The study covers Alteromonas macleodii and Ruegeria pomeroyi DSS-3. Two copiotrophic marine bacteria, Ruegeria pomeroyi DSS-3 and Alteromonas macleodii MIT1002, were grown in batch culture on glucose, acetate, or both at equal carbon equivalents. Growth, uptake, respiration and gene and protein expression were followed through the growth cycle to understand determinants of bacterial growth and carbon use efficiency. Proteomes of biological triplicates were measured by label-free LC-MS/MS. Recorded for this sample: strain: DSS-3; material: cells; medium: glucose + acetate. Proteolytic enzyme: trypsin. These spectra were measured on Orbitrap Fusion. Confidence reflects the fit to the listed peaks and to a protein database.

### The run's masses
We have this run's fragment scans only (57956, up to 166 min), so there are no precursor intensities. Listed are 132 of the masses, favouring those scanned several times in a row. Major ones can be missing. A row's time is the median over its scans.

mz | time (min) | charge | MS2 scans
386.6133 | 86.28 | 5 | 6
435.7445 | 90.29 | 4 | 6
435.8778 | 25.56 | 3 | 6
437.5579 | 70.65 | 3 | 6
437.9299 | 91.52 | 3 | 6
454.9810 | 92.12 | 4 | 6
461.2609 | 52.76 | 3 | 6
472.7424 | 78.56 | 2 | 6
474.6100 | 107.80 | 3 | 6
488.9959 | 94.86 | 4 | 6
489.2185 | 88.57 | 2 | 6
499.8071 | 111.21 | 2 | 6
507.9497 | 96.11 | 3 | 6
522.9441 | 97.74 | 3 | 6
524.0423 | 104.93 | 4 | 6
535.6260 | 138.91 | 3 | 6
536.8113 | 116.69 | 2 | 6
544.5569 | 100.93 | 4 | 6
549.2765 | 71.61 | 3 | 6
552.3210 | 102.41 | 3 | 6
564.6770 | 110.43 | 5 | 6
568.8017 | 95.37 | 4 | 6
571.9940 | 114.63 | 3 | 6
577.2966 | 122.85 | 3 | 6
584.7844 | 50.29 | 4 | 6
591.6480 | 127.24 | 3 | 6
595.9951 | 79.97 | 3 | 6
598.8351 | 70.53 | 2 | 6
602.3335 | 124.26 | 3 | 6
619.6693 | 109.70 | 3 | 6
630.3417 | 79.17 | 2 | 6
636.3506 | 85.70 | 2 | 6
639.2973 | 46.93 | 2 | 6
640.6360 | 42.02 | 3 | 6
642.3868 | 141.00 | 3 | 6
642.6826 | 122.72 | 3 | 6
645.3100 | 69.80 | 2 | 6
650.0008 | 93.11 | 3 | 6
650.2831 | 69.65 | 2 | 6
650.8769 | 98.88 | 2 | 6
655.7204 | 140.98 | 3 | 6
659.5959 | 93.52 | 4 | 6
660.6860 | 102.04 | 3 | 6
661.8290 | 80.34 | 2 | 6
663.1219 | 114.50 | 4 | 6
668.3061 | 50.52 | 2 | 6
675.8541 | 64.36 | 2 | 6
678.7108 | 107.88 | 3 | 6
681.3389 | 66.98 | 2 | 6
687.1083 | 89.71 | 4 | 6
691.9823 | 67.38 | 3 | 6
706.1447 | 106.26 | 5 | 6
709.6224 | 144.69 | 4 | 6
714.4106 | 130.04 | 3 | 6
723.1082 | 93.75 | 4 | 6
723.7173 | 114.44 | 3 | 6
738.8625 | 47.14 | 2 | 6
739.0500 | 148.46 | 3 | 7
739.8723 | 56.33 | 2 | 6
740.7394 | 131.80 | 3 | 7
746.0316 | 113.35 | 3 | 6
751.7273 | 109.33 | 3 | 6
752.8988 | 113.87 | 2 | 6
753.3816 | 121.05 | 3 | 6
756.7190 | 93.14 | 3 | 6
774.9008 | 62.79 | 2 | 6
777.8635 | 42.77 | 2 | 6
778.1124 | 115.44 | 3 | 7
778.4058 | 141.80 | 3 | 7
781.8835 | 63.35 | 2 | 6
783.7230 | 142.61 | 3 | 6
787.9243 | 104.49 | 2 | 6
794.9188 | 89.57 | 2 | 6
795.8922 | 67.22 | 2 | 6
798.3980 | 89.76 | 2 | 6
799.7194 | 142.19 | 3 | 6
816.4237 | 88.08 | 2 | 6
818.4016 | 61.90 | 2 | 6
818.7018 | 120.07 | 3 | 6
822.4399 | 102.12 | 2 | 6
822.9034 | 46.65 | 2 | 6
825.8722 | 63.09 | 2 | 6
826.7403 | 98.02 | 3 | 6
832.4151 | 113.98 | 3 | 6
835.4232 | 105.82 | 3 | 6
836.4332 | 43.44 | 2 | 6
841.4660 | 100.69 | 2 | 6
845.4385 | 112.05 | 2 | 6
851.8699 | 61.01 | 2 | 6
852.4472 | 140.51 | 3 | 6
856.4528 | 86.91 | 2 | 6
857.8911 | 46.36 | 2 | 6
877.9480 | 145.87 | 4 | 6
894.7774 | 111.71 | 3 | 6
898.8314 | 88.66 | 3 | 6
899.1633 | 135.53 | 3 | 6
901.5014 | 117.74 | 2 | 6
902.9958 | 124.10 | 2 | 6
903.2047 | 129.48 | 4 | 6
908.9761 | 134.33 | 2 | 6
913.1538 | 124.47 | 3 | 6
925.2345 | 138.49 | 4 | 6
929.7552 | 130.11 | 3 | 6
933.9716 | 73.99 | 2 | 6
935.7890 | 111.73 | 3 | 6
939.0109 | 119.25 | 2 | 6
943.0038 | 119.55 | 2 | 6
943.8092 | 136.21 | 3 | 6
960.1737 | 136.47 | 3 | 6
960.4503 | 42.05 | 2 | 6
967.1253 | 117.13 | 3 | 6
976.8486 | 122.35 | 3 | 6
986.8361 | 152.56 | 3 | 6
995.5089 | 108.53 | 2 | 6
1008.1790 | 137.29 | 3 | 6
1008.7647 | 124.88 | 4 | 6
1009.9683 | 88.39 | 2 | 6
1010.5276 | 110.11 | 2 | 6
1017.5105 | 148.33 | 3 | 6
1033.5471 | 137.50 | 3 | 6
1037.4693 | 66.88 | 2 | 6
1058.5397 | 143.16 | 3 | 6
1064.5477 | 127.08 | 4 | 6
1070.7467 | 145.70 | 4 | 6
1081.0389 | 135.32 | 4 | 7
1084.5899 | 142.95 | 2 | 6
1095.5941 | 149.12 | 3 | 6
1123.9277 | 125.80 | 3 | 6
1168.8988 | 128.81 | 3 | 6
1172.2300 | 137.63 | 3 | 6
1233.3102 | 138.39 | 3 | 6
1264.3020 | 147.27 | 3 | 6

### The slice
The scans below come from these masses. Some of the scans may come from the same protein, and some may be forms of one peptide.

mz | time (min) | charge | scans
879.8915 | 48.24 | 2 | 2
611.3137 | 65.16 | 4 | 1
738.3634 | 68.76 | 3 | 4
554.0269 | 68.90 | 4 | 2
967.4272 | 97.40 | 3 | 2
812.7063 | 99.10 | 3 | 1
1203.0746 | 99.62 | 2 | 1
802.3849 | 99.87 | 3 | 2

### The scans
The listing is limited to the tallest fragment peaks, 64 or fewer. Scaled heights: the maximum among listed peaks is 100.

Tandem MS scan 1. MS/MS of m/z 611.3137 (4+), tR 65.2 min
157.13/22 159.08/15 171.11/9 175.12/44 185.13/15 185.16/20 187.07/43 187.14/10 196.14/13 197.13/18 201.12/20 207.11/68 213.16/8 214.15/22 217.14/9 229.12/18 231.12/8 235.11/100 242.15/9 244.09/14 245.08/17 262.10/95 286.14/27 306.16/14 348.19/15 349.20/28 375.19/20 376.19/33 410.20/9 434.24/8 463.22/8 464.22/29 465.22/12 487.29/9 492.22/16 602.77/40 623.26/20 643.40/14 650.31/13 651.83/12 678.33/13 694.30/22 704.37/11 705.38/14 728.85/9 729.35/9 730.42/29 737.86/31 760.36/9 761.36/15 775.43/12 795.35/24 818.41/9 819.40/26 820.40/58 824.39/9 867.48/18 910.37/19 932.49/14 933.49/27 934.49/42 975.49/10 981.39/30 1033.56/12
Call: TKHVFQNLGDGTYNHSGVQAIR, very likely
Fragment ions: 175.12 y(1)+ | 737.86 y(14)++ | 730.42 y(7)+ | 349.20 b(3)-H2O+ | 867.48 y(8)+ | 651.83 y(12)++ | 729.35 y(14)-NH3++ | 487.29 y(4)+ | 728.85 y(14)-H2O++ | 434.24 y(8)++

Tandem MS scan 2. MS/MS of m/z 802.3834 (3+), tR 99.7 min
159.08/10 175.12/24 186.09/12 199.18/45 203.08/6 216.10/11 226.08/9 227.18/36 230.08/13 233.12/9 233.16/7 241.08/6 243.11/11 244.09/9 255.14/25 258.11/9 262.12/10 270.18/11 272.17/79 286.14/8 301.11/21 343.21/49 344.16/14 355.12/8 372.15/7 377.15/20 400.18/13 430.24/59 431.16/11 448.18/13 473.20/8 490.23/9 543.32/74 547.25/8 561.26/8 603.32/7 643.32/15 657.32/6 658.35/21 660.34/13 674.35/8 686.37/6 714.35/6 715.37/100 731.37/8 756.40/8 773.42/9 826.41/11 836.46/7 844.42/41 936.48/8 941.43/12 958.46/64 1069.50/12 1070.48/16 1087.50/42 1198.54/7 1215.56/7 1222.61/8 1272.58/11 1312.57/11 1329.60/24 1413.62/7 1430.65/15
Call: ILFNDAVAMTGGQENEGDLSAPR, near certain
Fragment ions: 715.37 y(7)+ | 272.17 y(2)+ | 543.32 y(5)+ | 958.46 y(9)+ | 430.24 y(4)+ | 343.21 y(3)+ | 199.18 a(2)+ | 1087.50 y(10)+ | 844.42 y(8)+ | 227.18 b(2)+ | 255.14 y(2)-NH3+ | 1329.60 y(13)+ | 175.12 y(1)+ | 301.11 int. NDA | 658.35 y(6)+ | 377.15 int. FND | 1070.48 y(10)-NH3+ | 1430.65 y(14)+ | 344.16 int. TGGQ | 448.18 int. FNDA | 400.18 int. NDAV | 230.08 int. ND | 941.43 y(9)-NH3+ | 1069.50 y(10)-H2O+ | 186.09 int. GQ | 1272.58 y(12)+ | 216.10 int. TGG | 243.11 int. GGQ | 1312.57 y(13)-NH3+ | 826.41 y(8)-H2O+ | 159.08 int. TG | 262.12 int. FN | 490.23 int. LFND | 226.08 int. EN-H2O | 258.11 int. QE | 773.42 b(7)+ | 244.09 int. EN | 674.35 b(6)+ | 756.40 b(7)-NH3+ | 1413.62 y(14)-NH3+ | 1215.56 y(11)+ | 603.32 b(5)+ | 372.15 int. QEN | 1198.54 y(11)-NH3+ | 203.08 int. AM | 657.32 b(6)-NH3+

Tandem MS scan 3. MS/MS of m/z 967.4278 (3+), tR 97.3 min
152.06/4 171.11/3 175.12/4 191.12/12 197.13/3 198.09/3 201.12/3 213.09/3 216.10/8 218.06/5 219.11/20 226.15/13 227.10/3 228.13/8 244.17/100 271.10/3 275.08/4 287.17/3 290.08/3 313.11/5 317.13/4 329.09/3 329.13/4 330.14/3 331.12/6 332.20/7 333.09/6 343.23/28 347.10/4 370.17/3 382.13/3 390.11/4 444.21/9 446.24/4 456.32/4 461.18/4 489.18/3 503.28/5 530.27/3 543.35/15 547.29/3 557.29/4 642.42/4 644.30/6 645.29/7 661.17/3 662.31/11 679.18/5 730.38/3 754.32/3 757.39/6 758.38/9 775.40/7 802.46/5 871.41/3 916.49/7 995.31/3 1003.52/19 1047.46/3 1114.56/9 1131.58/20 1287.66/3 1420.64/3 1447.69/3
Call: AFINTDIC[Carbamidomethyl]EGC[Carbamidomethyl]GDC[Carbamidomethyl]GVQSNC[Carbamidomethyl]VSIVPK, near certain
Fragment ions: 244.17 y(2)+ | 343.23 y(3)+ | 219.11 b(2)+ | 1131.58 y(10)+ | 1003.52 y(9)+ | 543.35 y(5)+ | 226.15 y(2)-H2O+ | 191.12 a(2)+ | 662.31 b(6)+ | 1114.56 y(10)-NH3+ | 444.21 int. INTD | 758.38 b(7)-NH3+ | 216.10 int. NT | 228.13 int. IN | 332.20 b(3)+ | 916.49 y(8)+ | 645.29 b(6)-NH3+ | 775.40 b(7)+ | 757.39 b(7)-H2O+ | 333.09 int. C[Carbamidomethyl]GD | 331.12 int. NTD | 644.30 b(6)-H2O+ | 218.06 int. GC[Carbamidomethyl] | 313.11 int. NTD-H2O | 802.46 y(7)+ | 461.18 int. SNC[Carbamidomethyl]V | 390.11 int. GC[Carbamidomethyl]GD | 317.13 int. C[Carbamidomethyl]GV | 275.08 int. NC[Carbamidomethyl] | 557.29 y(10)-H2O++ | 347.10 int. C[Carbamidomethyl]EG | 446.24 b(4)+ | 642.42 y(6)+ | 456.32 y(4)+ | 201.12 int. SI | 290.08 int. C[Carbamidomethyl]E | 1287.66 y(12)+ | 530.27 b(5)-NH3+ | 547.29 b(5)+ | 1447.69 y(13)+ | 329.09 int. C[Carbamidomethyl]EG-H2O | 1047.46 b(9)-NH3+ | 330.14 int. QSN | 197.13 int. VP | 198.09 int. NT-H2O

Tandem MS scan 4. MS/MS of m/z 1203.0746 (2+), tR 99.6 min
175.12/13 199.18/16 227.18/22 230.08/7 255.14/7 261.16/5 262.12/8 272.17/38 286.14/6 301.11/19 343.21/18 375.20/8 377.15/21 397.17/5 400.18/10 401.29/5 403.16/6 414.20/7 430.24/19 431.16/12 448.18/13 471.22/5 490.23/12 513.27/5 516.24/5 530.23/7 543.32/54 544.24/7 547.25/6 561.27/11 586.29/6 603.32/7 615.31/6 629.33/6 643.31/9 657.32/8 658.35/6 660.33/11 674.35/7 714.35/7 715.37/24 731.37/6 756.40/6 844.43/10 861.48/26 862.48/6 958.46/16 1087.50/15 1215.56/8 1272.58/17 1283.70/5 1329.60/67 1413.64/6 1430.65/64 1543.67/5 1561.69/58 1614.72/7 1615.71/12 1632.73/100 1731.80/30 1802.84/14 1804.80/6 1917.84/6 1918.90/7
The same neutral mass as scan 2, at another charge and at about the same time. The peaks in common include that scan's y(6)+, y(7)+, y(9)+, y(10)+, y(11)+, y(12)+, y(13)+ and y(14)+.
Call: ILFNDAVAMTGGQENEGDLSAPR, near certain
Fragment ions: 1632.73 y(16)+ | 1329.60 y(13)+ | 1430.65 y(14)+ | 1561.69 y(15)+ | 543.32 y(5)+ | 272.17 y(2)+ | 1731.80 y(17)+ | 715.37 y(7)+ | 227.18 b(2)+ | 377.15 int. FND | 301.11 int. NDA | 430.24 y(4)+ | 343.21 y(3)+ | 1272.58 y(12)+ | 958.46 y(9)+ | 199.18 a(2)+ | 1087.50 y(10)+ | 1802.84 y(18)+ | 175.12 y(1)+ | 448.18 int. FNDA | 1615.71 y(16)-NH3+ | 490.23 int. LFND | 400.18 int. NDAV | 375.20 int. LFN | 262.12 int. FN | 657.32 b(6)-NH3+ | 1215.56 y(11)+ | 230.08 int. ND | 255.14 y(2)-NH3+ | 674.35 b(6)+ | 1614.72 y(16)-H2O+ | 603.32 b(5)+ | 658.35 y(6)+ | 1917.84 y(19)+ | 756.40 b(7)-NH3+ | 286.14 int. DAV | 586.29 b(5)-NH3+ | 261.16 int. LF | 1543.67 y(15)-H2O+

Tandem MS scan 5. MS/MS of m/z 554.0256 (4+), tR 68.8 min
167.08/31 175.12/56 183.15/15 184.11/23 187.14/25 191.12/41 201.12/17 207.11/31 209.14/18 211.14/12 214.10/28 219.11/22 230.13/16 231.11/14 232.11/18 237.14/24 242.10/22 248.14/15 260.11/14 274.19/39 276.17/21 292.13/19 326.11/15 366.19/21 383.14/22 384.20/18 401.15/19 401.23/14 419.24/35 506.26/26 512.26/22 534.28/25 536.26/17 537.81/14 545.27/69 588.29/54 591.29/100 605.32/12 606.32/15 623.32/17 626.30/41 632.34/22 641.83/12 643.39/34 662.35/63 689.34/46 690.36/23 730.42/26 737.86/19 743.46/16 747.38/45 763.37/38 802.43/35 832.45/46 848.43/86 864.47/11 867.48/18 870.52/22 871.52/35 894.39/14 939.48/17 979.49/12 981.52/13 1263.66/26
Against scan 1, the neutral mass is about 229.15 Da lighter. Recurring here: scan 1's y(1)+, y(7)+, y(8)+ and y(14)++.
Call: HVFQNLGDGTYNHSGVQAIR, near certain
Fragment ions: 175.12 y(1)+ | 626.30 b(5)+ | 643.39 y(6)+ | 730.42 y(7)+ | 237.14 b(2)+ | 512.26 b(4)+ | 366.19 b(3)-H2O+ | 737.86 y(14)++ | 209.14 a(2)+ | 867.48 y(8)+ | 384.20 b(3)+ | 623.32 y(11)++ | 981.52 y(9)+

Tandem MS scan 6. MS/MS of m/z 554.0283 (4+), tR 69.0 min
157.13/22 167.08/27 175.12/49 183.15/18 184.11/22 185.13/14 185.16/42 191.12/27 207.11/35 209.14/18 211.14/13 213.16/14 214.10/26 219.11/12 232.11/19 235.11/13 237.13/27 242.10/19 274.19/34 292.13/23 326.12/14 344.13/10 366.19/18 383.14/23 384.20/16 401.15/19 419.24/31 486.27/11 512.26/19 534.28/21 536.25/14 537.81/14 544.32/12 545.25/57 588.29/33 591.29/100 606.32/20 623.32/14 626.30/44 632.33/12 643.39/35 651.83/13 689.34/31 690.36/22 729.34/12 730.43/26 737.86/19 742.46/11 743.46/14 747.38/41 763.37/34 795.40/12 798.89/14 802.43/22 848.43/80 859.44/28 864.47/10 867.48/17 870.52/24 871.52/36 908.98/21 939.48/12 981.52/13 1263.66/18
The same precursor as scan 5 and at about the same time. Recurring here: that scan's b(5)+, y(1)+, y(6)+, y(7)+, y(8)+, y(9)+, y(11)++ and y(14)++.
Call: HVFQNLGDGTYNHSGVQAIR, near certain
Fragment ions: 175.12 y(1)+ | 626.30 b(5)+ | 643.39 y(6)+ | 237.13 b(2)+ | 730.43 y(7)+ | 512.26 b(4)+ | 737.86 y(14)++ | 366.19 b(3)-H2O+ | 209.14 a(2)+ | 867.48 y(8)+ | 384.20 b(3)+ | 623.32 y(11)++ | 651.83 y(12)++ | 981.52 y(9)+ | 729.34 y(14)-NH3++

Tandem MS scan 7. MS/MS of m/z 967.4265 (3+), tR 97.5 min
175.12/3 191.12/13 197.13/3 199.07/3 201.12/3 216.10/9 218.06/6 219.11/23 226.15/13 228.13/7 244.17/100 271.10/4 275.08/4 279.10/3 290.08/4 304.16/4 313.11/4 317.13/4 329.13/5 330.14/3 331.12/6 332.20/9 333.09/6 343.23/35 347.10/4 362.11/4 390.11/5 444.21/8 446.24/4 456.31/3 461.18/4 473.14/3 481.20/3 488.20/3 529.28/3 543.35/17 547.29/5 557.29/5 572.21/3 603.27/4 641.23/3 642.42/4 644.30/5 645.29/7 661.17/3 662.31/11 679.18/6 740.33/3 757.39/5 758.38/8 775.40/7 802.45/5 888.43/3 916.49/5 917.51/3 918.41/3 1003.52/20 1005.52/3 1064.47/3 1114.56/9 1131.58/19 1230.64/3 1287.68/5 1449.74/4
The same precursor as scan 3 and at about the same time. The peaks in common include that scan's y(4)+, y(5)+, y(6)+, y(7)+, y(8)+, y(9)+, y(10)+ and y(12)+.
Call: AFINTDIC[Carbamidomethyl]EGC[Carbamidomethyl]GDC[Carbamidomethyl]GVQSNC[Carbamidomethyl]VSIVPK, near certain
Fragment ions: 244.17 y(2)+ | 343.23 y(3)+ | 219.11 b(2)+ | 1003.52 y(9)+ | 1131.58 y(10)+ | 543.35 y(5)+ | 226.15 y(2)-H2O+ | 191.12 a(2)+ | 662.31 b(6)+ | 216.10 int. NT | 332.20 b(3)+ | 1114.56 y(10)-NH3+ | 444.21 int. INTD | 758.38 b(7)-NH3+ | 228.13 int. IN | 775.40 b(7)+ | 645.29 b(6)-NH3+ | 331.12 int. NTD | 333.09 int. C[Carbamidomethyl]GD | 218.06 int. GC[Carbamidomethyl] | 644.30 b(6)-H2O+ | 916.49 y(8)+ | 557.29 y(10)-H2O++ | 1287.68 y(12)+ | 757.39 b(7)-H2O+ | 802.45 y(7)+ | 547.29 b(5)+ | 390.11 int. GC[Carbamidomethyl]GD | 317.13 int. C[Carbamidomethyl]GV | 461.18 int. SNC[Carbamidomethyl]V | 347.10 int. C[Carbamidomethyl]EG | 290.08 int. C[Carbamidomethyl]E | 642.42 y(6)+ | 275.08 int. NC[Carbamidomethyl] | 362.11 int. SNC[Carbamidomethyl] | 313.11 int. NTD-H2O | 446.24 b(4)+ | 197.13 int. VP | 1230.64 y(11)+ | 201.12 int. SI | 456.31 y(4)+ | 330.14 int. QSN | 918.41 b(8)-NH3+ | 529.28 b(5)-H2O+ | 1064.47 b(9)+

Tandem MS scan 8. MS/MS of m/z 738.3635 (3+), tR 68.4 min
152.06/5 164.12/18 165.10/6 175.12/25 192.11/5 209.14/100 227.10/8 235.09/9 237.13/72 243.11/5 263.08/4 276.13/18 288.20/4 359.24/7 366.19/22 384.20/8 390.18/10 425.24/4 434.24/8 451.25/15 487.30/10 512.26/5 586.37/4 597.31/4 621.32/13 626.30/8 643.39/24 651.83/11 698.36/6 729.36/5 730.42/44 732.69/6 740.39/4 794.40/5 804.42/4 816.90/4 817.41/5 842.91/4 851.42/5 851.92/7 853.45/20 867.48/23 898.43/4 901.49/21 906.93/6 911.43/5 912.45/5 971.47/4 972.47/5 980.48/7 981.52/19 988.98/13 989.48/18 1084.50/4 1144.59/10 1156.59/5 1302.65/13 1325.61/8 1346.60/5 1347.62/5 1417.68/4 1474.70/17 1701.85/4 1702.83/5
Same neutral mass as scan 5, at another charge and at about the same time. The peaks in common include scan 5's b(3)+, b(4)+, b(5)+, y(1)+, y(6)+, y(7)+, y(8)+ and y(9)+.
Call: HVFQNLGDGTYNHSGVQAIR, near certain
Fragment ions: 209.14 a(2)+ | 237.13 b(2)+ | 730.42 y(7)+ | 175.12 y(1)+ | 643.39 y(6)+ | 867.48 y(8)+ | 366.19 b(3)-H2O+ | 981.52 y(9)+ | 989.48 y(18)++ iso1 | 276.13 int. FQ | 1474.70 y(14)+ | 1302.65 y(12)+ | 988.98 y(18)++ | 651.83 y(12)++ | 390.18 int. FQN | 487.30 y(4)+ | 1144.59 y(10)+ | 384.20 b(3)+ | 434.24 y(8)++ | 626.30 b(5)+ | 851.92 y(16)++ iso1 | 980.48 y(18)-NH3++ | 359.24 y(3)+ | 906.93 y(17)-NH3++ | 732.69 precursor-NH3+++ | 911.43 b(8)+ | 851.42 y(16)++ | 794.40 y(15)++ | 512.26 b(4)+ | 243.11 int. QN | 1346.60 b(12)+ | 1701.85 y(16)+ | 425.24 y(8)-H2O++ | 288.20 y(2)+ | 1417.68 y(13)+ | 842.91 y(16)-NH3++ | 586.37 y(5)+

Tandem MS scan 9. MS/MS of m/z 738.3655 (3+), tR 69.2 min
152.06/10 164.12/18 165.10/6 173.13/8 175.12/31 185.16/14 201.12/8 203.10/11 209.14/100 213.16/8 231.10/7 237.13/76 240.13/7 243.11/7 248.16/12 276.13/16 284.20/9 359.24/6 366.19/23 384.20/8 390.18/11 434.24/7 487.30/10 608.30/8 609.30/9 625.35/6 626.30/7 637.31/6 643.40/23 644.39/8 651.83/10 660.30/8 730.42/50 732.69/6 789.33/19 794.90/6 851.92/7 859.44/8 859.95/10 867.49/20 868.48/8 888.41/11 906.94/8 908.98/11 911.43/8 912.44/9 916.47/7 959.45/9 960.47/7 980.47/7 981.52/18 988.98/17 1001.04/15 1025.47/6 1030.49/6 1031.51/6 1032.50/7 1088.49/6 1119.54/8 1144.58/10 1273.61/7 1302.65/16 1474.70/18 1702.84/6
Same neutral mass as scan 5, at another charge and at about the same time. Recurring here: that scan's b(2)+, b(3)+, b(5)+, y(1)+, y(6)+, y(7)+ and y(9)+.
Call: HVFQNLGDGTYNHSGVQAIR, near certain
Fragment ions: 209.14 a(2)+ | 237.13 b(2)+ | 730.42 y(7)+ | 175.12 y(1)+ | 643.40 y(6)+ | 366.19 b(3)-H2O+ | 981.52 y(9)+ | 1474.70 y(14)+ | 988.98 y(18)++ | 276.13 int. FQ | 1302.65 y(12)+ | 390.18 int. FQN | 1144.58 y(10)+ | 651.83 y(12)++ | 487.30 y(4)+ | 906.94 y(17)-NH3++ | 608.30 b(5)-H2O+ | 384.20 b(3)+ | 911.43 b(8)+ | 980.47 y(18)-NH3++ | 626.30 b(5)+ | 243.11 int. QN | 434.24 y(8)++ | 732.69 precursor-NH3+++ | 359.24 y(3)+

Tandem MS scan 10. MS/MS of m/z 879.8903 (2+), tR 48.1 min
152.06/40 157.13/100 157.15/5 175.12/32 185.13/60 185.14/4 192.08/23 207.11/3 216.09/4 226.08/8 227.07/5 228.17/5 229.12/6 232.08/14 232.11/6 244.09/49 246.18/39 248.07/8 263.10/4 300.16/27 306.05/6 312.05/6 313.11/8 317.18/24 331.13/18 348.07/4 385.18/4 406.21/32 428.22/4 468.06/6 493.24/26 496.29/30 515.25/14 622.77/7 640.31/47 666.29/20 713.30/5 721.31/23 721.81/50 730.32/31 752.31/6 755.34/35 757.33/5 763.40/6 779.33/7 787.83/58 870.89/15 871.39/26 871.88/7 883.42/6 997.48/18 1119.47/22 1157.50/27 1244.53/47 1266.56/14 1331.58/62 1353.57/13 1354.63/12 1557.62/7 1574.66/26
Call: AIDQSSC[Carbamidomethyl]NKDFSC[Carbamidomethyl]VK, near certain
Fragment ions: 157.13 a(2)+ | 1331.58 y(11)+ | 185.13 b(2)+ | 787.83 y(13)++ | 721.81 y(12)-NH3++ | 244.09 int. DQ | 640.31 y(5)+ | 1244.53 y(10)+ | 246.18 y(2)+ | 755.34 y(6)+ | 406.21 y(3)+ | 730.32 y(12)++ | 1157.50 y(9)+ | 300.16 b(3)+ | 1574.66 y(13)+ | 493.24 y(4)+ | 871.39 precursor-NH3++ | 721.31 y(12)-H2O++ | 1119.47 b(10)+ | 666.29 y(11)++ | 997.48 y(8)+ | 331.13 int. DQS | 870.89 precursor-H2O++ | 515.25 b(5)+ | 1266.56 b(11)+ | 1353.57 b(12)+ | 248.07 int. SC[Carbamidomethyl] | 313.11 int. DQS-H2O | 1557.62 y(13)-NH3+ | 779.33 y(13)-NH3++ | 622.77 y(10)++ | 229.12 int. ID | 883.42 y(7)+ | 228.17 y(2)-H2O+ | 428.22 b(4)+ | 263.10 int. DF

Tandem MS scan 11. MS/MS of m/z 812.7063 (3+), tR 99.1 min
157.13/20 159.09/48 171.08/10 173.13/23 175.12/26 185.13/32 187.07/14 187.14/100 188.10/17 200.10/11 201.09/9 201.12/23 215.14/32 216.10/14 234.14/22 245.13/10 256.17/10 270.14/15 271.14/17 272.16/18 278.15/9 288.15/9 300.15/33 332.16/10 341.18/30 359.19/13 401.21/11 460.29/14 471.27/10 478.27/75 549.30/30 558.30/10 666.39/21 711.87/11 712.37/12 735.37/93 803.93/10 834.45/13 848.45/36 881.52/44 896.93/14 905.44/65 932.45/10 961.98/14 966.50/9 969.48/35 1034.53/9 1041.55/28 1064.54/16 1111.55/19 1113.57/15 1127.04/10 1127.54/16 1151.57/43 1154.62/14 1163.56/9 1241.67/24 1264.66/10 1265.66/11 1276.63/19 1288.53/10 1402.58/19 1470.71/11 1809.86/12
Call: NTQGFTHMGGEGANWIGEAPFSK, very likely
Fragment ions: 735.37 y(7)+ | 478.27 y(4)+ | 159.09 W immonium | 848.45 y(8)+ | 300.15 int. IGE | 549.30 y(5)+ | 234.14 y(2)+ | 1402.58 b(14)+ | 1276.63 y(12)+ | 188.10 a(2)+ | 216.10 b(2)+ | 1288.53 b(13)+ | 332.16 int. PFS | 1034.53 y(9)+
Another precursor seems to contribute: SLSALSTEMKDLATR (2+), giving 175.12 y(1)+ | 201.12 b(2)+ | 288.15 b(3)+ | 359.19 b(4)+ | 834.45 y(7)+ | 1064.54 y(9)+ | 1151.57 y(10)+ | 1163.56 b(11)+ | 1264.66 y(11)+

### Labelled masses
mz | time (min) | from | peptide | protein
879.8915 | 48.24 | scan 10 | AIDQSSC[Carbamidomethyl]NKDFSC[Carbamidomethyl]VK | Pyruvate ferredoxin/flavodoxin oxidoreductase family protein (Q5LS95)
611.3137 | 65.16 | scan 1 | TKHVFQNLGDGTYNHSGVQAIR | Pyruvate ferredoxin/flavodoxin oxidoreductase family protein (Q5LS95)
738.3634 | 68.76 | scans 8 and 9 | HVFQNLGDGTYNHSGVQAIR | Pyruvate ferredoxin/flavodoxin oxidoreductase family protein (Q5LS95)
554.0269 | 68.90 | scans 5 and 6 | HVFQNLGDGTYNHSGVQAIR | Pyruvate ferredoxin/flavodoxin oxidoreductase family protein (Q5LS95)
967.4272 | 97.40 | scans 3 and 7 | AFINTDIC[Carbamidomethyl]EGC[Carbamidomethyl]GDC[Carbamidomethyl]GVQSNC[Carbamidomethyl]VSIVPK | Pyruvate ferredoxin/flavodoxin oxidoreductase family protein (Q5LS95)
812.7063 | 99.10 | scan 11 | NTQGFTHMGGEGANWIGEAPFSK | Pyruvate ferredoxin/flavodoxin oxidoreductase family protein (Q5LS95)
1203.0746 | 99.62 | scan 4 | ILFNDAVAMTGGQENEGDLSAPR | Pyruvate ferredoxin/flavodoxin oxidoreductase family protein (Q5LS95)
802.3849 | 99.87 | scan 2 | ILFNDAVAMTGGQENEGDLSAPR | Pyruvate ferredoxin/flavodoxin oxidoreductase family protein (Q5LS95)

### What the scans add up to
- Scans 1, 2, 3, 4, 5, 6, 7, 8, 9, 10 and 11: 6 peptides of Pyruvate ferredoxin/flavodoxin oxidoreductase family protein (SPO1873, Q5LS95). These scans cover residues 467-511, 524-546, 628-653 and 662-676 of its 1139 residues.